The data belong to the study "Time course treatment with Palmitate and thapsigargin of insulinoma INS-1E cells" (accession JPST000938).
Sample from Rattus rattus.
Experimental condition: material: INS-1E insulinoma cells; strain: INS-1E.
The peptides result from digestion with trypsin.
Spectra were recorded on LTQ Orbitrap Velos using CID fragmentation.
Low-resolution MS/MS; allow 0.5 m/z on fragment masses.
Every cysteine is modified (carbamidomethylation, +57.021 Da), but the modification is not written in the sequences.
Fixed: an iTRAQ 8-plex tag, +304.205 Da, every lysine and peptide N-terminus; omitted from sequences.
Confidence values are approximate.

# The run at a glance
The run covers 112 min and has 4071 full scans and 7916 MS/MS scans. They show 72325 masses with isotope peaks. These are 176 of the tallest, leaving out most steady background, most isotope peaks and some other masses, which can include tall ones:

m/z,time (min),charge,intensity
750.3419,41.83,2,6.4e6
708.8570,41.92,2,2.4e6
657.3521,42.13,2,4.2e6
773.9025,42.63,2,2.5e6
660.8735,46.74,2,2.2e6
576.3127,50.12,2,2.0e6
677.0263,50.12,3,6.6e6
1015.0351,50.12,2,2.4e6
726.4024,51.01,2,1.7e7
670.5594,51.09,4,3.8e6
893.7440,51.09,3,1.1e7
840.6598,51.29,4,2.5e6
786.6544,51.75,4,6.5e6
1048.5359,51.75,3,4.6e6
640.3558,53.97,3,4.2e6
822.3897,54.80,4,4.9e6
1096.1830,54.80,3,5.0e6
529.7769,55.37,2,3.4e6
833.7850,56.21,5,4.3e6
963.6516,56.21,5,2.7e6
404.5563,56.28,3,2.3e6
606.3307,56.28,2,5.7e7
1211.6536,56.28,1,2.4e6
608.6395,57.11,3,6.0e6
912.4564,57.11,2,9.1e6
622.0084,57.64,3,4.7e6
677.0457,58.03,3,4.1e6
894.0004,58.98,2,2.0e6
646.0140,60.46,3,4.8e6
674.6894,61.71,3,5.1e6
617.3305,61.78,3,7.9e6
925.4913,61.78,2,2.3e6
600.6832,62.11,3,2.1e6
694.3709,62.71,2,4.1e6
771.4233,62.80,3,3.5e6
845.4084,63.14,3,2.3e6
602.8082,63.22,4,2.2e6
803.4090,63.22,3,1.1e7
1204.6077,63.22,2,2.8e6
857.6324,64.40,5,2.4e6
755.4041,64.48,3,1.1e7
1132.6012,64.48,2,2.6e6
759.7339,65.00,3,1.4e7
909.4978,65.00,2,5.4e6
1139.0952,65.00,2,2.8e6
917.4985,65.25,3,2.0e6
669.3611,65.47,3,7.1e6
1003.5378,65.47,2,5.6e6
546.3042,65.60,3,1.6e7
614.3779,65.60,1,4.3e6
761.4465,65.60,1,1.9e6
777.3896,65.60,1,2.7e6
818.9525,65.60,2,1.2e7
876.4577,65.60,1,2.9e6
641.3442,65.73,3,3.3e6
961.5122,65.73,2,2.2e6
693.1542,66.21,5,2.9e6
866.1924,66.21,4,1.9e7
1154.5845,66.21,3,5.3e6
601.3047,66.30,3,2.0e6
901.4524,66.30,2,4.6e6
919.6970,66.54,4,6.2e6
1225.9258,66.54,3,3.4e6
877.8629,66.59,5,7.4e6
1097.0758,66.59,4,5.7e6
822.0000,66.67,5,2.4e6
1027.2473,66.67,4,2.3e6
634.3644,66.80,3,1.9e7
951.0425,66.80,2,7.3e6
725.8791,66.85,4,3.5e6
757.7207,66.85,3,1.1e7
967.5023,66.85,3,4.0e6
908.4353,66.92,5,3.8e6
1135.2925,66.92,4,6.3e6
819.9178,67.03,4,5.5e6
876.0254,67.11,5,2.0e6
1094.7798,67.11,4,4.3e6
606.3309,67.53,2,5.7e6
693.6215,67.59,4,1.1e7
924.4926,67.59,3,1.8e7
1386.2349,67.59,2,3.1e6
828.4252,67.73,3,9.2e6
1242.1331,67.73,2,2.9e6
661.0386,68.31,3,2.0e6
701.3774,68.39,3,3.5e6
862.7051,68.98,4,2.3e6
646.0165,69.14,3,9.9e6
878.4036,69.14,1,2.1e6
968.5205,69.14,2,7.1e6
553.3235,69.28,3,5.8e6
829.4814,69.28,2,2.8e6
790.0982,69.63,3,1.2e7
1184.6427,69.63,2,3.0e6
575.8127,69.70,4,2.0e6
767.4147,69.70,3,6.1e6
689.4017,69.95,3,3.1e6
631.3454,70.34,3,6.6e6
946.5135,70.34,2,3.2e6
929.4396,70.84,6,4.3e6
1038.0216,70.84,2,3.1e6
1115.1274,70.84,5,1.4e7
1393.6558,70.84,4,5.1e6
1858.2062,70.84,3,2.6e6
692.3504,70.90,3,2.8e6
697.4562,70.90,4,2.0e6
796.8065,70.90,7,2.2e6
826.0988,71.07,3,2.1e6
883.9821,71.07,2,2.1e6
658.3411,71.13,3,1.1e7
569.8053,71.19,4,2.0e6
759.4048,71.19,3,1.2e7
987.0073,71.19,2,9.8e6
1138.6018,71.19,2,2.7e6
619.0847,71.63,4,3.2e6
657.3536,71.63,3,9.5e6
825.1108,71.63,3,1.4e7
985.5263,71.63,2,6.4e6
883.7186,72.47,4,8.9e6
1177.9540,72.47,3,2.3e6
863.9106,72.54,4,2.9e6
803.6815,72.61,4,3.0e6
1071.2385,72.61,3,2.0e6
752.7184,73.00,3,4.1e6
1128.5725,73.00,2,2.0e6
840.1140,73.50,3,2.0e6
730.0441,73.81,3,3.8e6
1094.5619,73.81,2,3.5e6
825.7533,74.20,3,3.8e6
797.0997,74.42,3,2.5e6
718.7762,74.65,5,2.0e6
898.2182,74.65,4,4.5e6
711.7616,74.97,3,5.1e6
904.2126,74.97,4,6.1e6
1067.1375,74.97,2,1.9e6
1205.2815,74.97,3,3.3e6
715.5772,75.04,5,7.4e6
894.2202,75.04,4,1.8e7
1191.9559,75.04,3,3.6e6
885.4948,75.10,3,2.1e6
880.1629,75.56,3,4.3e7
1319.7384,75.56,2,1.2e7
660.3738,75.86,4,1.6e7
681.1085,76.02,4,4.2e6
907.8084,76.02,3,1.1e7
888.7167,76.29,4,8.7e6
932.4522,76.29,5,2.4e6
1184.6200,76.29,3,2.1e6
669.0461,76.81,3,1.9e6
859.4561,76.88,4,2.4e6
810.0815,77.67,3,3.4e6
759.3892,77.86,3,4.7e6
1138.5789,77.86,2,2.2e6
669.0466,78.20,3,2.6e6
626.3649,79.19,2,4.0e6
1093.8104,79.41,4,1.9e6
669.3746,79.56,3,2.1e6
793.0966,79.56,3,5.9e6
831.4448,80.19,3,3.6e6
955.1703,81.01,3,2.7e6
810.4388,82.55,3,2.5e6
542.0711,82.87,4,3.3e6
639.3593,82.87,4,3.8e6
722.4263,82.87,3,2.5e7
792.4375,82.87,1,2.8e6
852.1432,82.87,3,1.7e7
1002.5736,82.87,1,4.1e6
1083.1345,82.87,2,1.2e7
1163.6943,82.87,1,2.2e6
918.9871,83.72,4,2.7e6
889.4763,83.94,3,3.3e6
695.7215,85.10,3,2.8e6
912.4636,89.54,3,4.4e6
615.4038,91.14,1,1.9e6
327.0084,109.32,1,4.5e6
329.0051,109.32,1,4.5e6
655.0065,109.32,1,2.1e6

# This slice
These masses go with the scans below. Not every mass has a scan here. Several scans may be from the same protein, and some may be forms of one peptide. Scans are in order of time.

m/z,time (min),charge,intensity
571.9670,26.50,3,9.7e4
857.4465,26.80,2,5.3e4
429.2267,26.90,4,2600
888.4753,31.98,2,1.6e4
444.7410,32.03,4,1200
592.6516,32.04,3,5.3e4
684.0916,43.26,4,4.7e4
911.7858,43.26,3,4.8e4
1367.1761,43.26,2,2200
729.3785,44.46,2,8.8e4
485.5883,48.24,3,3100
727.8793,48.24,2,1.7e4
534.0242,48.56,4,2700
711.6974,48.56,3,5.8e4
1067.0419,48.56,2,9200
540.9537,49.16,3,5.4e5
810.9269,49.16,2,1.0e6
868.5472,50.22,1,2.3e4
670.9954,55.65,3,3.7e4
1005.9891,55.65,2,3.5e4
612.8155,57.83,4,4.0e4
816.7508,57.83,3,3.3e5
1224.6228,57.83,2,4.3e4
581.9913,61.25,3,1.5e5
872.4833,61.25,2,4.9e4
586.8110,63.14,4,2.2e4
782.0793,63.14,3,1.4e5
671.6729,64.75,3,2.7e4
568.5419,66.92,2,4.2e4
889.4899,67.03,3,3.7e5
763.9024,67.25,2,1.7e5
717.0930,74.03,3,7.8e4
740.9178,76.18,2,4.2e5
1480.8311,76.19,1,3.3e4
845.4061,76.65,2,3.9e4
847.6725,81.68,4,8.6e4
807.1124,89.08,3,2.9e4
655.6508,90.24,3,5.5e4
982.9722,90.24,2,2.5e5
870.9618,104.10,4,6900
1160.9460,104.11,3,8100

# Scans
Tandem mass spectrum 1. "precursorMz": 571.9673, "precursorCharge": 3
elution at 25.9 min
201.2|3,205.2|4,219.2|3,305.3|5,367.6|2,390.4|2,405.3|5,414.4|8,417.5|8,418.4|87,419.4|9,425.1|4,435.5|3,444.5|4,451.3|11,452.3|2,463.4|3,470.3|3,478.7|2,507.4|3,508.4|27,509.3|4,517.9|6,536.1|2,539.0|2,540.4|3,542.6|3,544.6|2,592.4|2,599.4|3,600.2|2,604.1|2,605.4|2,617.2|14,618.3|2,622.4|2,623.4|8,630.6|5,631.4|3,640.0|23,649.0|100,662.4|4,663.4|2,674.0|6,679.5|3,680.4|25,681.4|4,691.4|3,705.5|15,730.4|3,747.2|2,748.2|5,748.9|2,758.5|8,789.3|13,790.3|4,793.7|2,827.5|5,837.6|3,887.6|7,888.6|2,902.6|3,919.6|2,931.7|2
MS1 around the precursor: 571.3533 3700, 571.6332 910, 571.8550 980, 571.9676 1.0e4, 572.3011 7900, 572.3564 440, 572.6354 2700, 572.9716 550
Rank 1: LPDQEM[+15.9949]GDGK
Probability correct: 99%
Next best: none close
Protein: Brefeldin A-inhibited guanine nucleotide-exchange protein 2 (Arfgef2, Q7TSU1, Rattus norvegicus)
Explained peaks: 649.0 [y(9)++]; 418.4 [b(1)]; 508.4 [y(2)]; 680.4 [y(4)]; 640.0 [y(9)-H2O++]; 451.3 [y(1)]; 419.4 [b(1) iso1]; 623.4 [y(3)]; 414.4 [y(5)++]; 758.5 [b(4)]; 887.6 [b(5)]; 517.9 [b(6)++]; 630.6 [b(3)]; 827.5 [y(5)]; 681.4 [y(4) iso1]; 662.4 [y(4)-H2O]; 509.3 [y(2) iso1]; 452.3 [y(1) iso1]; 390.4 [a(1)]; 605.4 [y(3)-H2O]; 888.6 [b(5) iso1]

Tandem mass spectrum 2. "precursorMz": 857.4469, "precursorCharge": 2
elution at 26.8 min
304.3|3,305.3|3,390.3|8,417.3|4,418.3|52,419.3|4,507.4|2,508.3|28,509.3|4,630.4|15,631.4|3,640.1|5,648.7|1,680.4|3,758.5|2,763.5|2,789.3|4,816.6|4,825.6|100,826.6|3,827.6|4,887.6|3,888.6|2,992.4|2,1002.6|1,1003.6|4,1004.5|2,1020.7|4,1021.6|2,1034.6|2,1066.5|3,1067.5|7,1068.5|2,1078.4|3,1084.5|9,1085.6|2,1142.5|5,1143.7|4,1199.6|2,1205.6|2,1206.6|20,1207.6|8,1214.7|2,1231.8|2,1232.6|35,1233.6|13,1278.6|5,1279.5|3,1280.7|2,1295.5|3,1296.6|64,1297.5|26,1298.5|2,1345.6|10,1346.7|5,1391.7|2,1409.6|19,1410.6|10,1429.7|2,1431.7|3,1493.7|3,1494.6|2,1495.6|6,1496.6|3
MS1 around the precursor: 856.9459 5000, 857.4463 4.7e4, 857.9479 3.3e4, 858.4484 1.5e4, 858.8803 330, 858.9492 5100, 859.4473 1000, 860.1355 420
Same neutral mass as scan 1, in a different charge state. Recurring here: scan 1's b(1), b(3), b(5), y(2) and y(4).
Rank 1: LPDQEM[+15.9949]GDGK
Probability correct: 99%
Next best: none close
Protein: Brefeldin A-inhibited guanine nucleotide-exchange protein 2 (Arfgef2, Q7TSU1, Rattus norvegicus)
Explained peaks: 1296.6 [y(9)]; 418.3 [b(1)]; 508.3 [y(2)]; 1297.5 [y(9) iso1]; 1206.6 [b(8)]; 630.4 [b(3)]; 1084.5 [y(7)]; 390.3 [a(1)]; 1207.6 [b(8) iso1]; 1067.5 [y(7)-NH3]; 1278.6 [y(9)-H2O]; 509.3 [y(2) iso1]; 419.3 [b(1) iso1]; 887.6 [b(5)]; 680.4 [y(4)]; 631.4 [b(3) iso1]; 1066.5 [y(7)-H2O]; 1085.6 [y(7) iso1]; 888.6 [b(5) iso1]; 1034.6 [b(6)]; 1068.5 [y(7)-NH3 iso1]

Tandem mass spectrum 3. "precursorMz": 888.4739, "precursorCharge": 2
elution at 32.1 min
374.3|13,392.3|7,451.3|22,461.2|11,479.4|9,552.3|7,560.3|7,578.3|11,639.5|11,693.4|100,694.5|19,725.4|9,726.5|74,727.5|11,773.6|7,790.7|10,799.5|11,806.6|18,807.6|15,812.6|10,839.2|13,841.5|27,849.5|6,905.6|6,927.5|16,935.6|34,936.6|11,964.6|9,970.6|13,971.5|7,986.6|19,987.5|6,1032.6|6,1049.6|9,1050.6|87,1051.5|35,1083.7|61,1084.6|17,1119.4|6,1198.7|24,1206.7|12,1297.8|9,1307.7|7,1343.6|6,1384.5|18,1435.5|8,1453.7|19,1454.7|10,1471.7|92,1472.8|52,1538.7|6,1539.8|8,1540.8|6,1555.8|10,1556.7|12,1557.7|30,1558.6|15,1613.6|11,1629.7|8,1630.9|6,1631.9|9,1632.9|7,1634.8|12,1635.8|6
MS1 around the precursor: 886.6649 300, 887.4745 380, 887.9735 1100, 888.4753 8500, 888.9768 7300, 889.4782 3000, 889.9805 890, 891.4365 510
Rank 1: SSVDLEDSSTK
Probability correct: 99%
Next best: none close
Protein: Biorientation of chromosomes in cell division 1-like 1 (Bod1l1, M0RC54, Rattus norvegicus)
Explained peaks: 693.4 [b(4)]; 1050.6 [b(7)]; 726.5 [y(4)]; 1083.7 [y(7)]; 1051.5 [b(7) iso1]; 935.6 [b(6)]; 841.5 [y(5)]; 1198.7 [y(8)]; 451.3 [a(2) or y(1)]; 694.5 [b(4) iso1]; 806.6 [b(5)]; 1084.6 [y(7) iso1]; 970.6 [y(6)]; 727.5 [y(4) iso1]; 578.3 [b(3)]; 461.2 [b(2)-H2O]; 639.5 [y(3)]; 936.6 [b(6) iso1]; 479.4 [b(2)]; 1297.8 [y(9)]; 1307.7 [b(10)-H2O]; 560.3 [b(3)-H2O]; 392.3 [b(1)]; 552.3 [y(2)]; 971.5 [y(6) iso1]; 1032.6 [b(7)-H2O]; 1119.4 [b(8)-H2O]

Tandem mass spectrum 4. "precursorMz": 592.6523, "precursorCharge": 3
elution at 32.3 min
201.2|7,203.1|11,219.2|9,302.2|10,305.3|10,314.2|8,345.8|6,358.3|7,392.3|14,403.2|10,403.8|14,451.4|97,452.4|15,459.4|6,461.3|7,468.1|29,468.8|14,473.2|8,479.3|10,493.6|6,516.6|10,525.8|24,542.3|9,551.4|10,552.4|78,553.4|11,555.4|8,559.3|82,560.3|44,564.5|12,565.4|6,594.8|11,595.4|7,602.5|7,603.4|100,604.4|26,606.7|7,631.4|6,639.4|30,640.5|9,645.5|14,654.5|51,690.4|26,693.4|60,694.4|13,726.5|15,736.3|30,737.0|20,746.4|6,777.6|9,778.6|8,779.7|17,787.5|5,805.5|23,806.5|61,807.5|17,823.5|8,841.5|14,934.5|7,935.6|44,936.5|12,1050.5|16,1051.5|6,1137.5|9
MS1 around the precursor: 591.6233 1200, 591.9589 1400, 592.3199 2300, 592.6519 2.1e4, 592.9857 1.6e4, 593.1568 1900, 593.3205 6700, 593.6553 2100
Same neutral mass as scan 3, at another charge and at about the same time. Recurring here: that scan's b(4), b(5), b(6), b(7), y(2), y(3), y(4) and y(5).
Rank 1: SSVDLEDSSTK
Probability correct: 99%
Next best: none close
Protein: Biorientation of chromosomes in cell division 1-like 1 (Bod1l1, M0RC54, Rattus norvegicus)
Explained peaks: 451.4 [y(1)]; 552.4 [y(2)]; 806.5 [b(5)]; 693.4 [b(4)]; 654.5 [b(10)-H2O++]; 935.6 [b(6)]; 639.4 [y(3)]; 468.1 [b(6)++]; 525.8 [b(7)++]; 807.5 [b(5) iso1]; 1050.5 [b(7)]; 726.5 [y(4)]; 452.4 [y(1) iso1]; 841.5 [y(5)]; 403.8 [b(5)++]; 392.3 [b(1)]; 694.4 [b(4) iso1]; 936.5 [b(6) iso1]; 553.4 [y(2) iso1]; 479.3 [b(2)]; 640.5 [y(3) iso1]; 1137.5 [b(8)]; 542.3 [y(7)++]; 823.5 [y(5)-H2O]; 461.3 [b(2)-H2O]; 459.4 [b(6)-H2O++]; 1051.5 [b(7) iso1]

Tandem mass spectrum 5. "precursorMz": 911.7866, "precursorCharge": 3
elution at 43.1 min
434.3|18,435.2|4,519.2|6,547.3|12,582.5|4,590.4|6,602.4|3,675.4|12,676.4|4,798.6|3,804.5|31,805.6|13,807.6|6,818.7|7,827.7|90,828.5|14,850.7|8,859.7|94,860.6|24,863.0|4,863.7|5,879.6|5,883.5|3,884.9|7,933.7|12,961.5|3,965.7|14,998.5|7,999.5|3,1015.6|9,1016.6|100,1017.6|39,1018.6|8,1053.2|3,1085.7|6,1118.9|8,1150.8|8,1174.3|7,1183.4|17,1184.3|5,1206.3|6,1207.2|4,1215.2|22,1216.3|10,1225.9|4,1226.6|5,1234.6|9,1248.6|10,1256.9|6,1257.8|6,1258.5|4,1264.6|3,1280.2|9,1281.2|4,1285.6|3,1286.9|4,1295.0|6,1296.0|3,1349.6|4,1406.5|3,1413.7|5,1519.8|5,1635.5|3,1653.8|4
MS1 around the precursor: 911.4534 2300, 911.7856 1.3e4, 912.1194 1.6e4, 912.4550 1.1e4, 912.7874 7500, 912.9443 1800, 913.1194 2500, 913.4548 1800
Rank 1: EIQEPDPTYEEKM[+15.9949]QTDR
Probability correct: 99%
Next best: none close
Protein: SWI/SNF related, matrix associated, actin dependent regulator of chromatin, subfamily a, member 5 (Smarca5, A0A8I5ZQQ5, Rattus norvegicus)
Explained peaks: 1016.6 [b(6)]; 859.7 [y(11)++]; 1017.6 [b(6) iso1]; 804.5 [b(4)]; 434.3 [b(1)]; 965.7 [y(13)++]; 805.6 [b(4) iso1]; 547.3 [b(2)]; 675.4 [b(3)]; 1280.2 [b(16)++]; 1150.8 [y(16)++]; 998.5 [b(6)-H2O]; 519.2 [y(4)]; 1519.8 [y(9)]; 676.4 [b(3) iso1]; 435.2 [b(1) iso1]; 883.5 [b(5)-H2O]

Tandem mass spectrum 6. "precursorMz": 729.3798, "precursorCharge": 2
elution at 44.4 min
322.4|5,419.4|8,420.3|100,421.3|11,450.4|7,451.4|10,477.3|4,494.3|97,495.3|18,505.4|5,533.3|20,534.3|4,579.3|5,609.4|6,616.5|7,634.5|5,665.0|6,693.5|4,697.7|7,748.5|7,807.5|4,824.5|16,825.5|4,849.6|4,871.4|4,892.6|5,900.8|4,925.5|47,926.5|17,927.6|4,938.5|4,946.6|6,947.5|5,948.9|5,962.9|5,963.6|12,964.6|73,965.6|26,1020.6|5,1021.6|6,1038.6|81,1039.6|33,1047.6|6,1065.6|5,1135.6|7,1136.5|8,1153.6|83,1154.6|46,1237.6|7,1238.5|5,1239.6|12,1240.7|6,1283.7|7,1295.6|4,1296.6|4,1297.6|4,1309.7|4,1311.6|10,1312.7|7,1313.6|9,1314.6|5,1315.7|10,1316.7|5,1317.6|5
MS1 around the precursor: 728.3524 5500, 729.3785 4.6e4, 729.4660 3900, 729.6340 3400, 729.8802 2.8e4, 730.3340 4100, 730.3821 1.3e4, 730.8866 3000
Rank 1: DITNTDTFAR
Probability correct: 99%
Next best: none close
Protein: small monomeric GTPase (Rab5c, F7ERX6, Rattus norvegicus)
Explained peaks: 420.3 [b(1)]; 494.3 [y(4)]; 1038.6 [y(9)]; 964.6 [b(6)]; 925.5 [y(8)]; 1039.6 [y(9) iso1]; 965.6 [b(6) iso1]; 533.3 [b(2)]; 495.3 [y(4) iso1]; 926.5 [y(8) iso1]; 824.5 [y(7)]; 421.3 [b(1) iso1]; 616.5 [b(3)-H2O]; 1283.7 [b(9)]; 748.5 [b(4)]; 946.6 [b(6)-H2O]; 1021.6 [y(9)-NH3]; 609.4 [y(5)]; 1047.6 [b(7)-H2O]; 1065.6 [b(7)]; 505.4 [a(2)]; 634.5 [b(3)]; 1020.6 [y(9)-H2O]; 849.6 [b(5)]; 477.3 [y(4)-NH3]; 825.5 [y(7) iso1]; 534.3 [b(2) iso1]; 807.5 [y(7)-NH3]

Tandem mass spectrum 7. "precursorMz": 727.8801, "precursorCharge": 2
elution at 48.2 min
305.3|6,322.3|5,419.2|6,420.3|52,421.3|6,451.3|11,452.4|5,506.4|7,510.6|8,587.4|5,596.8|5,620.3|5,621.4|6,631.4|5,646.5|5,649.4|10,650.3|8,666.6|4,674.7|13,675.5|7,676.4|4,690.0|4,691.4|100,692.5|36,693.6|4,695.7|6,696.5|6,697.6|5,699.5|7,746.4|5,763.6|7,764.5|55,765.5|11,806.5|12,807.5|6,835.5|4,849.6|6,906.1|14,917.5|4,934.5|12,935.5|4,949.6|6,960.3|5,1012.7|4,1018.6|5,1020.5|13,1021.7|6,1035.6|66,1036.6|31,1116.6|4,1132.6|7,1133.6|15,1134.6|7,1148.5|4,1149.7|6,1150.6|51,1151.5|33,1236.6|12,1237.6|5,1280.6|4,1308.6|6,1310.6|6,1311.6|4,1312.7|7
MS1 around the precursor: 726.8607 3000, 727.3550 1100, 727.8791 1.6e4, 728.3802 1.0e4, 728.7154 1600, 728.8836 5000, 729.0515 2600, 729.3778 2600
Rank 1: DTQDANAIFR
Probability correct: 99%
Next best: none close
Protein: Ras GTPase-activating protein 2 (Rasa2, Q63713, Rattus norvegicus)
Explained peaks: 691.4 [y(6)]; 1035.6 [y(9)]; 764.5 [b(4)]; 420.3 [b(1)]; 692.5 [y(6) iso1]; 1036.6 [y(9) iso1]; 1133.6 [b(8)]; 1020.5 [b(7)]; 934.5 [y(8)]; 806.5 [y(7)]; 765.5 [b(4) iso1]; 649.4 [b(3)]; 1134.6 [b(8) iso1]; 506.4 [y(4)]; 949.6 [b(6)]; 421.3 [b(1) iso1]; 1021.7 [b(7) iso1]; 305.3 [y(2)-NH3]; 621.4 [a(3)]; 322.3 [y(2)]; 631.4 [b(3)-H2O]; 746.4 [b(4)-H2O]; 1018.6 [y(9)-NH3]; 917.5 [y(8)-NH3]; 1280.6 [b(9)]; 835.5 [b(5)]; 1116.6 [b(8)-NH3]; 935.5 [y(8) iso1]

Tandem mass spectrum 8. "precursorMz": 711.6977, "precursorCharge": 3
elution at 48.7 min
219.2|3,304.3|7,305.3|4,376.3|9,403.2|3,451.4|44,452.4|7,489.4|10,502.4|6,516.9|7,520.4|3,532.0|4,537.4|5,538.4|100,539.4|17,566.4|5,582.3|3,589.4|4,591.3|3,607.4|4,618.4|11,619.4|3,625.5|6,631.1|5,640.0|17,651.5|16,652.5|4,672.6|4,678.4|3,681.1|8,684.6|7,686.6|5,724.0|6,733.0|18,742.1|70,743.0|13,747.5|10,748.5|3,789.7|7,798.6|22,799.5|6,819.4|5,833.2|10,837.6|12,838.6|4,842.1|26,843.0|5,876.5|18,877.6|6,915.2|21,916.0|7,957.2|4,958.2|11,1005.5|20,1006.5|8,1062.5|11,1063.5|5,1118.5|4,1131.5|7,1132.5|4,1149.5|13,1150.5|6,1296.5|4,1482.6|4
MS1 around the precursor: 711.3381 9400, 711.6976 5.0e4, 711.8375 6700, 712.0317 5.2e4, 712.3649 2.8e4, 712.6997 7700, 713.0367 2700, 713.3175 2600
Rank 1: ALEEEEGSM[+15.9949]EGLSK
Probability correct: 99%
Next best: none close
Protein: tRNA-dihydrouridine(16/17) synthase [NAD(P)(+)]-like (Dus1l, Q8K582, Rattus norvegicus)
Explained peaks: 538.4 [y(2)]; 742.1 [b(11)++]; 451.4 [y(1)]; 842.1 [b(13)++]; 798.6 [b(12)++]; 1005.5 [b(6)]; 733.0 [b(11)-H2O++]; 876.5 [b(5)]; 640.0 [b(9)-H2O++]; 539.4 [y(2) iso1]; 651.5 [y(3)]; 1149.5 [b(8)]; 837.6 [y(5)]; 618.4 [b(3)]; 1062.5 [b(7)]; 489.4 [b(2)]; 747.5 [b(4)]; 833.2 [b(13)-H2O++]; 376.3 [b(1)]; 1006.5 [b(6) iso1]; 452.4 [y(1) iso1]; 877.6 [b(5) iso1]; 1150.5 [b(8) iso1]; 566.4 [b(8)-H2O++]; 1063.5 [b(7) iso1]; 652.5 [y(3) iso1]; 838.6 [y(5) iso1]; 532.0 [b(7)++]; 1296.5 [b(9)]; 1482.6 [b(11)]; 748.5 [b(4) iso1]; 520.4 [y(2)-H2O]; 619.4 [b(3) iso1]

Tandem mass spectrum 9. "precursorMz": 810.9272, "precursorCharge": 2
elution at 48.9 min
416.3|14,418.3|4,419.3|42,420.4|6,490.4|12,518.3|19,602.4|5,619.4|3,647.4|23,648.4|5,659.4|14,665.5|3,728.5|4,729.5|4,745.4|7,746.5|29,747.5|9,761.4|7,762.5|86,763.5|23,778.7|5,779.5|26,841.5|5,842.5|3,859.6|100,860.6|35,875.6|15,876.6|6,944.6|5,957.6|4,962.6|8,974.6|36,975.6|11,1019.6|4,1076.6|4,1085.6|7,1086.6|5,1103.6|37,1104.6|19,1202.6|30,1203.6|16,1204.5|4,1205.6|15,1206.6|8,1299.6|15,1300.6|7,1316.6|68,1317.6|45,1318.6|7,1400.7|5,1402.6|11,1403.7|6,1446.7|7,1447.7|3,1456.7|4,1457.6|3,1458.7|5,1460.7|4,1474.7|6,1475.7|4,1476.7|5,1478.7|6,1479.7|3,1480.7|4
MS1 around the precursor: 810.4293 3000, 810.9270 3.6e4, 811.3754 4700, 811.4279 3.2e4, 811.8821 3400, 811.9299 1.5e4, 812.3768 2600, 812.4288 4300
Rank 1: NVEDLSGGELQR
Probability correct: 99%
Next best: none close
Protein: ATP-binding cassette sub-family E member 1 (Abce1, A6IYH8, Rattus norvegicus)
Explained peaks: 859.6 [y(8)]; 762.5 [b(4)]; 419.3 [b(1)]; 1103.6 [y(10)]; 974.6 [y(9)]; 860.6 [y(8) iso1]; 1202.6 [y(11)]; 746.5 [y(7)]; 647.4 [b(3)]; 763.5 [b(4) iso1]; 518.3 [b(2)]; 1104.6 [y(10) iso1]; 1203.6 [y(11) iso1]; 1205.6 [b(9)]; 875.6 [b(5)]; 659.4 [y(6)]; 416.3 [y(3)]; 490.4 [a(2)]; 975.6 [y(9) iso1]; 747.5 [y(7) iso1]; 962.6 [b(6)]; 1206.6 [b(9) iso1]; 1446.7 [b(11)]; 1085.6 [y(10)-H2O]; 745.4 [b(4)-NH3]; 420.4 [b(1) iso1]; 876.6 [b(5) iso1]; 602.4 [y(5)]; 648.4 [b(3) iso1]; 944.6 [b(6)-H2O]; 841.5 [y(8)-H2O]; 1076.6 [b(8)]; 1019.6 [b(7)]; 957.6 [y(9)-NH3]; 728.5 [y(7)-H2O]; 1447.7 [b(11) iso1]; 619.4 [a(3)]

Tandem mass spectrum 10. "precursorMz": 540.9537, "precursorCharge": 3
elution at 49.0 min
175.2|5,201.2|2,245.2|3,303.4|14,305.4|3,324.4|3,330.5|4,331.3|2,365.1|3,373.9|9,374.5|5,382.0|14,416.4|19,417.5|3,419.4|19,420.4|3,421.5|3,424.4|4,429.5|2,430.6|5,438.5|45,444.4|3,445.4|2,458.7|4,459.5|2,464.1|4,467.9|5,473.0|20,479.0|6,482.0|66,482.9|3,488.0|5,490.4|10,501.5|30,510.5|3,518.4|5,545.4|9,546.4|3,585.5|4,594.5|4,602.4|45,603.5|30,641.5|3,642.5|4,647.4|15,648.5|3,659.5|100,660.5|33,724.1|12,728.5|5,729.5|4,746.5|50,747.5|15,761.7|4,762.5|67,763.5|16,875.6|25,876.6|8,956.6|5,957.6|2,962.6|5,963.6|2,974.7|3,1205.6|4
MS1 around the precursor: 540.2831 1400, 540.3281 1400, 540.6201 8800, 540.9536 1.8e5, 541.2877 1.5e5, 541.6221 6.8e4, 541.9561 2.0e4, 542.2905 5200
Same neutral mass as scan 9, in a different charge state and at about the same time. Shared peaks include that scan's b(5), b(6), b(9), y(3), y(5), y(6), y(7) and y(9).
Rank 1: NVEDLSGGELQR
Probability correct: 99%
Next best: none close
Protein: ATP-binding cassette sub-family E member 1 (Abce1, A6IYH8, Rattus norvegicus)
Explained peaks: 659.5 [y(6)]; 762.5 [b(4)]; 482.0 [b(6)++]; 746.5 [y(7)]; 438.5 [b(5)++]; 602.4 [y(5)]; 660.5 [y(6) iso1]; 501.5 [b(7)-H2O++ or b(2)-NH3]; 875.6 [b(5)]; 473.0 [b(6)-H2O++]; 419.4 [b(1)]; 416.4 [y(3)]; 763.5 [b(4) iso1]; 747.5 [y(7) iso1]; 647.4 [b(3)]; 303.4 [y(2)]; 382.0 [b(4)++]; 724.1 [b(11)++]; 490.4 [a(2)]; 373.9 [y(7)++]; 545.4 [y(4)]; 876.6 [b(5) iso1]; 430.6 [y(8)++]; 175.2 [y(1)]; 518.4 [b(2)]; 488.0 [y(9)++]; 956.6 [y(9)-H2O]; 728.5 [y(7)-H2O]; 962.6 [b(6)]; 642.5 [y(6)-NH3]; 594.5 [b(9)-H2O++]; 1205.6 [b(9)]; 330.5 [y(6)++]; 585.5 [y(5)-NH3]; 417.5 [y(3) iso1]; 510.5 [b(7)++]; 420.4 [b(1) iso1]; 641.5 [y(6)-H2O]; 974.7 [y(9)]; 648.5 [b(3) iso1]; 546.4 [y(4) iso1]; 963.6 [b(6) iso1]; 957.6 [y(9)-H2O iso1]

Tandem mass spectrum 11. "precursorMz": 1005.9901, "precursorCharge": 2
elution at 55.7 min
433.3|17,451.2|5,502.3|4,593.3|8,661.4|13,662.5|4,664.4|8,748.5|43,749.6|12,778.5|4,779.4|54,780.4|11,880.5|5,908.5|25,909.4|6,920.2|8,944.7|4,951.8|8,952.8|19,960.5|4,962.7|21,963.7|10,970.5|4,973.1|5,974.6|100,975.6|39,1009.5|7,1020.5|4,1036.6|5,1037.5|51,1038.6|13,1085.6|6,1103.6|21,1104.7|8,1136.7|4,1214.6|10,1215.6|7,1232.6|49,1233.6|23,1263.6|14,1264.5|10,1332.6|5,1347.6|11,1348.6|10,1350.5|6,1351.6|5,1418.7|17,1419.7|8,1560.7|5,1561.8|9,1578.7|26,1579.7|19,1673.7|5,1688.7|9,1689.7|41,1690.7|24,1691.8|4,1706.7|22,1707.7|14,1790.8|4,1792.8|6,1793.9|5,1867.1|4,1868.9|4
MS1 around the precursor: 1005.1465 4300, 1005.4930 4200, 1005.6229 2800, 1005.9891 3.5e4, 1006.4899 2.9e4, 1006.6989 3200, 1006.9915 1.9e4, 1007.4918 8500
Rank 1: QCADEEPESPLLYR
Probability correct: 99%
Next best: none close
Protein: Ras association domain-containing protein 6 (Rassf6, Q4QR82, Rattus norvegicus)
Explained peaks: 974.6 [y(8)]; 779.4 [b(4)]; 1037.5 [b(6)]; 1232.6 [y(10)]; 748.5 [y(6)]; 975.6 [y(8) iso1]; 1578.7 [y(13)]; 908.5 [b(5)]; 1233.6 [y(10) iso1]; 1103.6 [y(9)]; 1579.7 [y(13) iso1]; 1418.7 [y(12)]; 433.3 [b(1)]; 1263.6 [b(8)]; 661.4 [y(5)]; 1038.6 [b(6) iso1]; 749.6 [y(6) iso1]; 780.4 [b(4) iso1]; 1347.6 [y(11)]; 1264.5 [b(8) iso1]; 1348.6 [y(11) iso1]; 1214.6 [y(10)-H2O]; 1561.8 [y(13)-NH3]; 1104.7 [y(9) iso1]; 664.4 [b(3)]; 593.3 [b(2)]; 1009.5 [a(6)]; 1085.6 [y(9)-H2O]; 1350.5 [b(9)]; 909.4 [b(5) iso1]; 451.2 [y(3)]; 1673.7 [b(12)]; 1332.6 [b(9)-H2O]; 1351.6 [b(9) iso1]; 880.5 [a(5)]; 662.5 [y(5) iso1]; 1020.5 [b(6)-NH3]

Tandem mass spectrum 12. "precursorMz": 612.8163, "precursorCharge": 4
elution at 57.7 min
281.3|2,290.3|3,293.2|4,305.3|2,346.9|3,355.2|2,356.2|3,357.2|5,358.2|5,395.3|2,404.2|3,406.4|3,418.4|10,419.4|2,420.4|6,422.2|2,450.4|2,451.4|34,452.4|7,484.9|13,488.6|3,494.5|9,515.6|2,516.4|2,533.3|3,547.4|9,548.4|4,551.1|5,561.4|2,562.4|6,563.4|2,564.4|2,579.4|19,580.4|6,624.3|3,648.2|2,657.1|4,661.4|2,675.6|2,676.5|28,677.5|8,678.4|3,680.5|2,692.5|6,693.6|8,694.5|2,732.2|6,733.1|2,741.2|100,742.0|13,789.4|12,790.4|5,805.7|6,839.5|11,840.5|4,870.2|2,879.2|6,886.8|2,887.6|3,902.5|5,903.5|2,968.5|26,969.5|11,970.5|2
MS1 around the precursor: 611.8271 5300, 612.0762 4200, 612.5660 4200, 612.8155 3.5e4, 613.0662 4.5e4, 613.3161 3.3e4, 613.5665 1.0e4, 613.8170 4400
Rank 1: IEEYEPAQSM[+15.9949]EELQK
Probability correct: 99%
Next best: none close
Protein: hyaluronoglucosaminidase (Cemip2, A0A0G2JZA7, Rattus norvegicus)
Explained peaks: 741.2 [y(10)++]; 451.4 [y(1)]; 676.5 [b(3)]; 968.5 [b(5)]; 579.4 [y(2)]; 484.9 [b(5)++]; 839.5 [b(4)]; 969.5 [b(5) iso1]; 418.4 [b(1)]; 547.4 [b(2)]; 677.5 [b(3) iso1]; 452.4 [y(1) iso1]; 562.4 [y(2)-NH3]; 580.4 [y(2) iso1]; 840.5 [b(4) iso1]; 657.1 [y(8)++]; 548.4 [b(2) iso1]; 290.3 [y(2)++]; 419.4 [b(1) iso1]; 563.4 [y(2)-NH3 iso1]; 561.4 [y(2)-H2O]

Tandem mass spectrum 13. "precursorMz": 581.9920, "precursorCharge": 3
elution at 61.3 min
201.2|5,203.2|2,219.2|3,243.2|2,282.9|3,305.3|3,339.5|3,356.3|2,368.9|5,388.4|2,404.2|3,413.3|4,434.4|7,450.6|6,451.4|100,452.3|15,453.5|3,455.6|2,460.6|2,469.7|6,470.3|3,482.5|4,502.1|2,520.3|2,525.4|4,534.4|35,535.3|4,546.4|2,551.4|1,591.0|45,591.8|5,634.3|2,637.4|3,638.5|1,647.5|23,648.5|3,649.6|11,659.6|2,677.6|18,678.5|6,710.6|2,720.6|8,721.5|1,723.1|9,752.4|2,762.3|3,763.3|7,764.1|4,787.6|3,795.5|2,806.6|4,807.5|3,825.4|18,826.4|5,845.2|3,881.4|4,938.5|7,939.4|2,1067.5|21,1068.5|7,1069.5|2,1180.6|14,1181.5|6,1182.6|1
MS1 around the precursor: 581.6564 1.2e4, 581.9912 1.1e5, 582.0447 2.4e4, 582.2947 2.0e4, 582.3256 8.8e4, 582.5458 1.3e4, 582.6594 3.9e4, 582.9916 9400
Rank 1: EEDM[+15.9949]LELLK
Probability correct: 99%
Next best: none close
Protein: General transcription factor IIE subunit 1 (Gtf2e1, A6IR94, Rattus norvegicus)
Explained peaks: 451.4 [y(1)]; 591.0 [b(7)++]; 647.5 [b(8)++]; 1067.5 [b(6)]; 825.4 [b(4)]; 677.6 [y(3)]; 452.3 [y(1) iso1]; 1180.6 [b(7)]; 1068.5 [b(6) iso1]; 938.5 [b(5)]; 1181.5 [b(7) iso1]; 469.7 [b(5)++]; 826.4 [b(4) iso1]; 413.3 [b(4)++]; 806.6 [y(4)]; 339.5 [y(3)++]; 282.9 [y(2)++]; 939.4 [b(5) iso1]

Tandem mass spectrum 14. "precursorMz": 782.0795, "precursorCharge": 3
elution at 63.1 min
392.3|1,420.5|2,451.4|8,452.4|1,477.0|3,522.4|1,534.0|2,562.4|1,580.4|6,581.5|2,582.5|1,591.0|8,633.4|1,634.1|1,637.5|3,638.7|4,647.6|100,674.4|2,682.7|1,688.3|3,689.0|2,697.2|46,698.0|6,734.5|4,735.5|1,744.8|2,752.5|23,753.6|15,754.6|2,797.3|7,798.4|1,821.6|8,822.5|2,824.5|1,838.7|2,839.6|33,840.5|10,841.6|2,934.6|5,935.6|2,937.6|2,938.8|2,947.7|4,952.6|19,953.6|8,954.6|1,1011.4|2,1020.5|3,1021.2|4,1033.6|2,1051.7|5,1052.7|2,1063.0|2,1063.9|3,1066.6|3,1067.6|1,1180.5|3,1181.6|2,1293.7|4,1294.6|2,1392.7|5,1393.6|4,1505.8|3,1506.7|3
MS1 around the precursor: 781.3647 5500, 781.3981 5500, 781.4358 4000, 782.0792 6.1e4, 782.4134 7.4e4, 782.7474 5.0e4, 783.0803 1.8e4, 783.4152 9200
Rank 1: SGTNCLENLVISN[+0.9840]GEK
Probability correct: 95%
Next best: none close
Protein: Brefeldin A-inhibited guanine nucleotide-exchange protein 2 (Arfgef2, Q7TSU1, Rattus norvegicus)
Explained peaks: 647.6 [b(9)++]; 697.2 [b(10)++]; 839.6 [y(5)]; 752.5 [y(4)]; 952.6 [y(6)]; 840.5 [y(5) iso1]; 451.4 [y(1)]; 821.6 [y(5)-H2O]; 953.6 [y(6) iso1]; 591.0 [b(8)++]; 580.4 [y(2)]; 1392.7 [b(10)]; 934.6 [y(6)-H2O]; 1051.7 [y(7)]; 947.7 [b(15)++]; 1293.7 [b(9)]; 1393.6 [b(10) iso1]; 734.5 [y(4)-H2O]; 1066.6 [b(7)]; 1505.8 [b(11)]; 637.5 [y(3)]; 1506.7 [b(11) iso1]; 1180.5 [b(8)]; 477.0 [y(6)++]; 937.6 [b(6)]; 581.5 [y(2) iso1]; 1052.7 [y(7) iso1]; 1294.6 [b(9) iso1]; 935.6 [y(6)-H2O iso1]; 1181.6 [b(8) iso1]; 938.8 [b(6) iso1]; 452.4 [y(1) iso1]; 735.5 [y(4)-H2O iso1]; 1067.6 [b(7) iso1]

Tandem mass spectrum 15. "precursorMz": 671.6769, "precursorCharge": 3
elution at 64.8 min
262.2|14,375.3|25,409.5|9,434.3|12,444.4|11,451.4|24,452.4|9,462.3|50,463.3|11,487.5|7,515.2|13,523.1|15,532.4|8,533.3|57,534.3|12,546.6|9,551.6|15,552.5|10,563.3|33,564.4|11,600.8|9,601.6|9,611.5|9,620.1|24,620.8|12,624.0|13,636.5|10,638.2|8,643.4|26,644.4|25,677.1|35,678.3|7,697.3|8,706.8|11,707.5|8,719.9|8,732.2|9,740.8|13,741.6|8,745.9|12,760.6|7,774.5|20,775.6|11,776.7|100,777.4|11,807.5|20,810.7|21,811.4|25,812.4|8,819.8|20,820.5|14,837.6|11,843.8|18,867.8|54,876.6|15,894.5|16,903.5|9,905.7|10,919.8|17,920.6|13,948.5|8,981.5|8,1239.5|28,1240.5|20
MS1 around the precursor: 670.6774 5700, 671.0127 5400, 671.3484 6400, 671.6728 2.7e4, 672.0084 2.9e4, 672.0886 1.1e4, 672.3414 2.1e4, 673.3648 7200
Rank 1: EEPFSSEEIQASLSR
Probability correct: 90%
Next best: none close
Protein: DNA replication licensing factor MCM3 (Mcm3, D3ZFP4, Rattus norvegicus)
Explained peaks: 776.7 [b(11)++]; 533.3 [y(5)]; 867.8 [b(13)-H2O++]; 462.3 [y(4)]; 677.1 [b(9)++ or y(12)++]; 563.3 [b(2)]; 375.3 [y(3)]; 807.5 [b(4)]; 819.8 [b(12)++]; 774.5 [y(7)]; 894.5 [b(5)]; 876.6 [b(13)++]; 262.2 [y(2)]; 434.3 [b(1)]; 534.3 [y(5) iso1]; 463.3 [y(4) iso1]; 564.4 [b(2) iso1]; 775.6 [y(7) iso1]; 611.5 [b(8)-H2O++]; 903.5 [y(8)]; 981.5 [b(6)]

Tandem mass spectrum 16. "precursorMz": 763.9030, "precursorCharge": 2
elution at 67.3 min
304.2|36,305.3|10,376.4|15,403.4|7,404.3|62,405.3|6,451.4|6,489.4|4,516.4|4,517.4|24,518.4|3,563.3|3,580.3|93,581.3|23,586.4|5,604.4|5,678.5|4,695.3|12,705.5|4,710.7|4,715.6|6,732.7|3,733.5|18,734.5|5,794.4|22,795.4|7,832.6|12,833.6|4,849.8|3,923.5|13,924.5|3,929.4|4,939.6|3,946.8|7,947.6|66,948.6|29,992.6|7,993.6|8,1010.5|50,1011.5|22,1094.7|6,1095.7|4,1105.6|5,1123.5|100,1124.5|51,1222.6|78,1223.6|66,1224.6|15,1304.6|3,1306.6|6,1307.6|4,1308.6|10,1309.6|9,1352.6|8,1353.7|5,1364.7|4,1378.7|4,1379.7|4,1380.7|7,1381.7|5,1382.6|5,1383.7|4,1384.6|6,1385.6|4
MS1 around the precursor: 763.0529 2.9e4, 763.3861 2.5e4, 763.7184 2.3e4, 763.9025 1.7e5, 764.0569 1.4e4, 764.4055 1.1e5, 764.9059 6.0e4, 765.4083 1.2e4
Rank 1: VLSEVDFEER
Probability correct: 99%
Next best: none close
Protein: Protein capicua homolog (Cic, A0A8I6APH0, Rattus norvegicus)
Explained peaks: 1123.5 [y(9)]; 580.3 [y(4)]; 947.6 [b(6)]; 404.3 [b(1)]; 1124.5 [y(9) iso1]; 1010.5 [y(8)]; 304.2 [y(2)]; 948.6 [b(6) iso1]; 517.4 [b(2)]; 581.3 [y(4) iso1]; 1011.5 [y(8) iso1]; 794.4 [y(6)]; 733.5 [b(4)]; 376.4 [a(1)]; 923.5 [y(7)]; 695.3 [y(5)]; 832.6 [b(5)]; 1352.6 [b(9)]; 795.4 [y(6) iso1]; 405.3 [b(1) iso1]; 1094.7 [b(7)]; 715.6 [b(4)-H2O]; 604.4 [b(3)]; 1353.7 [b(9) iso1]; 1105.6 [y(9)-H2O]; 734.5 [b(4) iso1]; 586.4 [b(3)-H2O]; 489.4 [a(2)]; 833.6 [b(5) iso1]; 1095.7 [b(7) iso1]; 705.5 [a(4)]; 924.5 [y(7) iso1]; 563.3 [y(4)-NH3]; 518.4 [b(2) iso1]

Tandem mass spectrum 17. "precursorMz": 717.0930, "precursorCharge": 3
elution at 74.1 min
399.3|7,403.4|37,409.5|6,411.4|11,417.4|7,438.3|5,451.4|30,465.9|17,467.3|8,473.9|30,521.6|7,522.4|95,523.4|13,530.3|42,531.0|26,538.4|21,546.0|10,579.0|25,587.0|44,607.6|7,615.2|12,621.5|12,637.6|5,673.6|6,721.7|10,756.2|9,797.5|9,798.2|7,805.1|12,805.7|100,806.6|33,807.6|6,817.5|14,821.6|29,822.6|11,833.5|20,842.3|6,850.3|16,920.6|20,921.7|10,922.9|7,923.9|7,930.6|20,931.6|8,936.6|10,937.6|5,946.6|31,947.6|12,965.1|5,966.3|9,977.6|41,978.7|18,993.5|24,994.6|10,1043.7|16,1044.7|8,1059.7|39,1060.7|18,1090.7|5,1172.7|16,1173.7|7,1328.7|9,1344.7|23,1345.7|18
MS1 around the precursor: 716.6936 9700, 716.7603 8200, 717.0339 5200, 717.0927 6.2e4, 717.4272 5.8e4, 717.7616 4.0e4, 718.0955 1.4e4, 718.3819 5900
Rank 1: no peptide assigned

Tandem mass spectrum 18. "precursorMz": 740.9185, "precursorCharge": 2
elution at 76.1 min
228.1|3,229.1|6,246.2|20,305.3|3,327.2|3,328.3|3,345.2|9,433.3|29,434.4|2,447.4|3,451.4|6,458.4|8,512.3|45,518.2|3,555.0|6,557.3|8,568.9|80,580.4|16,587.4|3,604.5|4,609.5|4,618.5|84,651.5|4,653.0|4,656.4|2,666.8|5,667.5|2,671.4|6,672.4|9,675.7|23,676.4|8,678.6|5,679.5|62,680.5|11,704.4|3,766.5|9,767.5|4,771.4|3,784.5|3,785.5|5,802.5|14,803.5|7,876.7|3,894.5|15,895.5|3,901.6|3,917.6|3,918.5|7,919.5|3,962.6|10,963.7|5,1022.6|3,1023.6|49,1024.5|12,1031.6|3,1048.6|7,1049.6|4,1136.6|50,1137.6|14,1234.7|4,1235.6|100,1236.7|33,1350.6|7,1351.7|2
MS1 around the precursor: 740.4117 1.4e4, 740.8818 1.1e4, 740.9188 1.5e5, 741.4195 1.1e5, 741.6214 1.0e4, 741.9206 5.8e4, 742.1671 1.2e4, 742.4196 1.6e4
Rank 1: QFVSQELVNL
Probability correct: 99%
Next best: none close
Protein: Alpha/beta hydrolase domain-containing protein 17B (Abhd17b, Q6AY17, Rattus norvegicus)
Explained peaks: 1235.6 [b(8)]; 679.5 [b(3)]; 1136.6 [b(7)]; 1023.6 [b(6)]; 1236.7 [b(8) iso1]; 433.3 [b(1)]; 246.2 [y(2)]; 580.4 [b(2)]; 894.5 [b(5)]; 802.5 [y(7)]; 1137.6 [b(7) iso1]; 1024.5 [b(6) iso1]; 680.5 [b(3) iso1]; 766.5 [b(4)]; 345.2 [y(3)]; 458.4 [y(4)]; 803.5 [y(7) iso1]; 1048.6 [y(9)]; 229.1 [y(2)-NH3]; 1049.6 [y(9) iso1]; 767.5 [b(4) iso1]; 651.5 [a(3)]; 901.6 [y(8)]; 328.3 [y(3)-NH3]; 1031.6 [y(9)-NH3]; 895.5 [b(5) iso1]; 876.7 [b(5)-H2O]; 327.2 [y(3)-H2O]; 784.5 [y(7)-H2O]; 587.4 [y(5)]; 228.1 [y(2)-H2O]; 434.4 [b(1) iso1]

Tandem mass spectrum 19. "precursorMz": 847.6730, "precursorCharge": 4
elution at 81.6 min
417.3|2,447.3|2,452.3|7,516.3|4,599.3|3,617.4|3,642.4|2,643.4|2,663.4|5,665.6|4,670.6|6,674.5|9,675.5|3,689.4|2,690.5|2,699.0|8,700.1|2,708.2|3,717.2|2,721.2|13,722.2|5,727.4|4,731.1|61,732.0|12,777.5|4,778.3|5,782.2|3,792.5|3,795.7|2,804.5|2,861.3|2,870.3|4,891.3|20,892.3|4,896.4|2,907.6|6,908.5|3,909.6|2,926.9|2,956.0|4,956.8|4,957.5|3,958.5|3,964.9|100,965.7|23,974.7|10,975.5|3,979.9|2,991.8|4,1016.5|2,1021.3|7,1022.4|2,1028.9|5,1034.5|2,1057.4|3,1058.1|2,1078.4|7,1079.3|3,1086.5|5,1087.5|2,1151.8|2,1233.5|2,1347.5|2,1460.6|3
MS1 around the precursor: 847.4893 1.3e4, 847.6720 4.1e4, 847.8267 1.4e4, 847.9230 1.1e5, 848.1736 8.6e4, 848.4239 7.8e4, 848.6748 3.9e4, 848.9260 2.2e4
Rank 1: MM[+31.9898]QDDEM[+15.9949]NIFINLTKDEFVELR
Probability correct: 60%
Next best: M[+31.9898]MQDDEM[+15.9949]NIFINLTKDEFVELR, 30%
Localization is not certain.
Protein: Dual specificity calcium/calmodulin-dependent 3',5'-cyclic nucleotide phosphodiesterase 1B (Pde1b, Q01066, Rattus norvegicus)
Explained peaks (best match): 964.9 [y(13)++]; 731.1 [b(9)++]; 891.3 [y(12)++]; 721.2 [y(9)++]; 974.7 [b(13)++]; 674.5 [b(8)++]; 1021.3 [y(14)++]; 907.6 [y(7)]; 663.4 [y(5)]; 1086.5 [b(6)]; 516.3 [y(4)]; 727.4 [b(3)]; 777.5 [y(10)++]; 957.5 [b(5)]; 792.5 [y(6)]; 908.5 [y(7) iso1]; 1460.6 [b(9)]; 958.5 [b(5) iso1]; 599.3 [b(2)]; 1151.8 [y(16)++]; 1347.5 [b(8)]; 1087.5 [b(6) iso1]; 1233.5 [b(7)]; 417.3 [y(3)]

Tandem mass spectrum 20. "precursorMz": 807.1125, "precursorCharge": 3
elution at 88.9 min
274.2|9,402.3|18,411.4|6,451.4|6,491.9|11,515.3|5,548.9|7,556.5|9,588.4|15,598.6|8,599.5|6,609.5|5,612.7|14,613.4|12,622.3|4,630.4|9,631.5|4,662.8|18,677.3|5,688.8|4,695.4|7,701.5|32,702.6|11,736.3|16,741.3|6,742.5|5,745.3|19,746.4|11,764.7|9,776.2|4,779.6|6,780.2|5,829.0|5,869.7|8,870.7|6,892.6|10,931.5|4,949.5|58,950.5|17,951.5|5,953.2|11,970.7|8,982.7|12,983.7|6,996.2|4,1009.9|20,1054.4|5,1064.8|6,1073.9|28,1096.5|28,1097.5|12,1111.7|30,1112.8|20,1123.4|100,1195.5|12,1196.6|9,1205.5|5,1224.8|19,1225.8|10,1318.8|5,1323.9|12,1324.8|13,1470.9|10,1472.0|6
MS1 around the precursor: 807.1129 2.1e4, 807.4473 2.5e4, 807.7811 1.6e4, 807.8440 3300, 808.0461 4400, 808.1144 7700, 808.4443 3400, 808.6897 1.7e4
Rank 1: LGILPALEIVM[+15.9949]GM[+15.9949]DDLQVR
Probability correct: 99%
Next best: none close
Protein: RCG23322, isoform CRA_a (Ppp4r3b, A6JQA6, Rattus norvegicus)
Explained peaks: 1123.4 [b(18)++]; 949.5 [y(8)]; 701.5 [b(4)]; 1111.7 [b(8)]; 1073.9 [b(17)++]; 1096.5 [y(9)]; 1112.8 [b(8) iso1]; 1009.9 [b(16)++]; 1224.8 [b(9)]; 745.3 [y(6)]; 402.3 [y(3)]; 662.8 [b(10)++]; 950.5 [y(8) iso1]; 736.3 [b(11)++]; 588.4 [b(3)]; 612.7 [b(9)++]; 982.7 [b(7)]; 1195.5 [y(10)]; 1323.9 [b(10)]; 1097.5 [y(9) iso1]; 746.4 [y(6) iso1]; 702.6 [b(4) iso1]; 953.2 [b(15)++]; 491.9 [b(7)++]; 1225.8 [b(9) iso1]; 892.6 [y(7)]; 1470.9 [b(11)]; 274.2 [y(2)]; 1196.6 [y(10) iso1]; 630.4 [y(5)]; 556.5 [b(8)++]; 764.7 [b(12)++]; 548.9 [y(9)++]; 983.7 [b(7) iso1]; 1472.0 [b(11) iso1]; 1064.8 [b(17)-H2O++]; 515.3 [y(4)]; 829.0 [b(13)-H2O++]; 631.5 [y(5) iso1]

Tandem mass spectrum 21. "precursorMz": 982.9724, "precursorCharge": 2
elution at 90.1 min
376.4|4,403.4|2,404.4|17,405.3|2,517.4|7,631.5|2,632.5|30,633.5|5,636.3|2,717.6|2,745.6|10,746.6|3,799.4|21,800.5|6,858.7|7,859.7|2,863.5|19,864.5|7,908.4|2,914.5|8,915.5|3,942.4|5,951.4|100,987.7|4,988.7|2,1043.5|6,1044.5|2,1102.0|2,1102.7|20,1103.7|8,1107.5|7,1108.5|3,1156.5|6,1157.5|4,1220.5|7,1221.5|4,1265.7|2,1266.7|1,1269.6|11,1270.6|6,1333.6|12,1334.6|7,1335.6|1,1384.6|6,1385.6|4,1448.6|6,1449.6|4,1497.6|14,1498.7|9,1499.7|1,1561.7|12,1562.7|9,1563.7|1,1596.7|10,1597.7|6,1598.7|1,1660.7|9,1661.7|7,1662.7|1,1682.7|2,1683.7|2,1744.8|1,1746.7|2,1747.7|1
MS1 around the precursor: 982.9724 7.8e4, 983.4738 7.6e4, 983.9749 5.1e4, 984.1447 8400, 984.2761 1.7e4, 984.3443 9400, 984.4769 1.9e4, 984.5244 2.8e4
Rank 1: VLDILEDYCM[+15.9949]W[+31.9898]R
Probability correct: 90%
Next best: none close
Protein: SWI/SNF related, matrix associated, actin dependent regulator of chromatin, subfamily a, member 5 (Smarca5, A0A8I5ZQQ5, Rattus norvegicus)
Explained peaks: 632.5 [b(3)]; 1102.7 [b(7)]; 863.5 [y(5)]; 404.4 [b(1)]; 1561.7 [y(11)]; 1333.6 [y(9)]; 745.6 [b(4)]; 1562.7 [y(11) iso1]; 1103.7 [b(7) iso1]; 858.7 [b(5)]; 1334.6 [y(9) iso1]; 1220.5 [y(8)]; 864.5 [y(5) iso1]; 1107.5 [y(7)]; 517.4 [b(2)]; 1448.6 [y(10)]; 633.5 [b(3) iso1]; 1449.6 [y(10) iso1]; 376.4 [a(1)]; 987.7 [b(6)]; 1221.5 [y(8) iso1]; 1108.5 [y(7) iso1]; 746.6 [b(4) iso1]; 859.7 [b(5) iso1]; 1265.7 [b(8)]; 405.3 [b(1) iso1]; 988.7 [b(6) iso1]; 1266.7 [b(8) iso1]

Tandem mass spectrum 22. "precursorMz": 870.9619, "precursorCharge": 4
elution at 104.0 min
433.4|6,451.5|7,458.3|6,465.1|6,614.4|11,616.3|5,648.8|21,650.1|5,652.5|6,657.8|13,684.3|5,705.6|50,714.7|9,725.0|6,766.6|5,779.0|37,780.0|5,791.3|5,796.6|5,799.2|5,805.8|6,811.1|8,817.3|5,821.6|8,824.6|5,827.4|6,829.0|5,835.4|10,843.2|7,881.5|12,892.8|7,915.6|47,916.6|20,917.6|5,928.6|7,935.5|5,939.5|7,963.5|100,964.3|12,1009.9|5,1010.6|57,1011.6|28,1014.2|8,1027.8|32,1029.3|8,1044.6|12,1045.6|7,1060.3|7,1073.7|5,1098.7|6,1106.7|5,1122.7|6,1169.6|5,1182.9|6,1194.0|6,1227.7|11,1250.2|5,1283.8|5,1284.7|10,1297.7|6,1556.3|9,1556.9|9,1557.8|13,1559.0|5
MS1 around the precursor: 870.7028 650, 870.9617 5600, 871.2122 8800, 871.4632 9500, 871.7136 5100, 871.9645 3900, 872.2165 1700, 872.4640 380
Rank 1: AFLEYVAESLEPPSPFELLEPPATGGFLR
Probability correct: 90%
Next best: none close
Protein: Microtubule-associated protein 1S (Map1s, P0C5W1, Rattus norvegicus)
Explained peaks: 963.5 [y(18)++]; 915.6 [y(9)]; 779.0 [b(11)++]; 1027.8 [y(19)++]; 916.6 [y(9) iso1]; 657.8 [b(9)++]; 1044.6 [y(10)]; 1227.7 [b(8) or y(23)++]; 614.4 [b(8)++]; 1556.9 [b(11)]; 714.7 [b(10)++]; 928.6 [b(5)]; 1045.6 [y(10) iso1]; 1098.7 [b(7)]; 1283.8 [b(20)++]

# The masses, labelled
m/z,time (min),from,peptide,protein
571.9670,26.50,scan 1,LPDQEM[+15.9949]GDGK,Arfgef2
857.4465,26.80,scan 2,LPDQEM[+15.9949]GDGK,Arfgef2
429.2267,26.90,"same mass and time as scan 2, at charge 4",LPDQEM[+15.9949]GDGK,Arfgef2
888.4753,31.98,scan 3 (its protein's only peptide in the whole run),SSVDLEDSSTK,Bod1l1 (rests on one peptide)
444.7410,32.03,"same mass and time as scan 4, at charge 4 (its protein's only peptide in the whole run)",SSVDLEDSSTK,Bod1l1 (rests on one peptide)
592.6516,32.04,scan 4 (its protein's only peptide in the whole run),SSVDLEDSSTK,Bod1l1 (rests on one peptide)
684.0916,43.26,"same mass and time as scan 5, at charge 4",EIQEPDPTYEEKM[+15.9949]QTDR,Smarca5
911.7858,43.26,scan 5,EIQEPDPTYEEKM[+15.9949]QTDR,Smarca5
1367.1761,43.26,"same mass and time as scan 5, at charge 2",EIQEPDPTYEEKM[+15.9949]QTDR,Smarca5
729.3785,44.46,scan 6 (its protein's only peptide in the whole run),DITNTDTFAR,Rab5c (rests on one peptide)
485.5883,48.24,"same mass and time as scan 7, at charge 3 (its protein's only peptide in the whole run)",DTQDANAIFR,Rasa2 (rests on one peptide)
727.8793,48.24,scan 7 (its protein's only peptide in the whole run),DTQDANAIFR,Rasa2 (rests on one peptide)
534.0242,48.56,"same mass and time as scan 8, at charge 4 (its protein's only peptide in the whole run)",ALEEEEGSM[+15.9949]EGLSK,Dus1l (rests on one peptide)
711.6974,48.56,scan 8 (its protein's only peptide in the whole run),ALEEEEGSM[+15.9949]EGLSK,Dus1l (rests on one peptide)
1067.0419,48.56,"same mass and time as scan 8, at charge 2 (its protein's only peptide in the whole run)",ALEEEEGSM[+15.9949]EGLSK,Dus1l (rests on one peptide)
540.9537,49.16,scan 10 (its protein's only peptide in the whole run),NVEDLSGGELQR,Abce1 (rests on one peptide)
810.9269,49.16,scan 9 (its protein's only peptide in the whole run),NVEDLSGGELQR,Abce1 (rests on one peptide)
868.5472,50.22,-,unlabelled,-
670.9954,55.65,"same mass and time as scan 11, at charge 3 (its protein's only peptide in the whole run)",QCADEEPESPLLYR,Rassf6 (rests on one peptide)
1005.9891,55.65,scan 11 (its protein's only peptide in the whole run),QCADEEPESPLLYR,Rassf6 (rests on one peptide)
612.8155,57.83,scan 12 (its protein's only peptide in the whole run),IEEYEPAQSM[+15.9949]EELQK,Cemip2 (rests on one peptide)
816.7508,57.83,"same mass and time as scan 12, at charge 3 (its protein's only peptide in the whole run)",IEEYEPAQSM[+15.9949]EELQK,Cemip2 (rests on one peptide)
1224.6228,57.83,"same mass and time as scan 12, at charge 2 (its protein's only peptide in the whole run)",IEEYEPAQSM[+15.9949]EELQK,Cemip2 (rests on one peptide)
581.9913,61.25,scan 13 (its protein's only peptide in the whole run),EEDM[+15.9949]LELLK,Gtf2e1 (rests on one peptide)
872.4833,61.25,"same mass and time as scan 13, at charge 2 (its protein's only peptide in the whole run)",EEDM[+15.9949]LELLK,Gtf2e1 (rests on one peptide)
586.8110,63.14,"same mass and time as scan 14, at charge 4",SGTNCLENLVISN[+0.9840]GEK,Arfgef2
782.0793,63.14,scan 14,SGTNCLENLVISN[+0.9840]GEK,Arfgef2
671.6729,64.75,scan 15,EEPFSSEEIQASLSR,Mcm3
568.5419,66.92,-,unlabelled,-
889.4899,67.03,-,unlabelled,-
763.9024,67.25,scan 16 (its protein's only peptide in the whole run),VLSEVDFEER,Cic (rests on one peptide)
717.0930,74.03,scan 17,unlabelled,-
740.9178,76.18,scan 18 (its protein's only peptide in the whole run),QFVSQELVNL,Abhd17b (rests on one peptide)
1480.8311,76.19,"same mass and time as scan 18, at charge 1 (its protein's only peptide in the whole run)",QFVSQELVNL,Abhd17b (rests on one peptide)
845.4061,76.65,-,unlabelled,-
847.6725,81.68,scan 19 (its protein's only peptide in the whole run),MM[+31.9898]QDDEM[+15.9949]NIFINLTKDEFVELR (site uncertain),Pde1b (rests on one peptide)
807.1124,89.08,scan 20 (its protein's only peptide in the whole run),LGILPALEIVM[+15.9949]GM[+15.9949]DDLQVR,Ppp4r3b (rests on one peptide)
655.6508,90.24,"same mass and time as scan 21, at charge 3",VLDILEDYCM[+15.9949]W[+31.9898]R,Smarca5
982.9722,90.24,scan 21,VLDILEDYCM[+15.9949]W[+31.9898]R,Smarca5
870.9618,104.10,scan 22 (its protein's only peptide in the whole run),AFLEYVAESLEPPSPFELLEPPATGGFLR,Map1s (rests on one peptide)
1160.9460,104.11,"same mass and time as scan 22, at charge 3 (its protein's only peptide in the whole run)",AFLEYVAESLEPPSPFELLEPPATGGFLR,Map1s (rests on one peptide)

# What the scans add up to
- Scans 1, 2 and 14: 2 peptides of Brefeldin A-inhibited guanine nucleotide-exchange protein 2 (Arfgef2, Q7TSU1, Rattus norvegicus). These scans cover residues 603-612 and 1453-1468 of its 1791 residues.
- Scans 5 and 21: 2 peptides of SWI/SNF related, matrix associated, actin dependent regulator of chromatin, subfamily a, member 5 (Smarca5, A0A8I5ZQQ5, Rattus norvegicus). These scans cover residues 71-87 and 510-521 of its 1051 residues.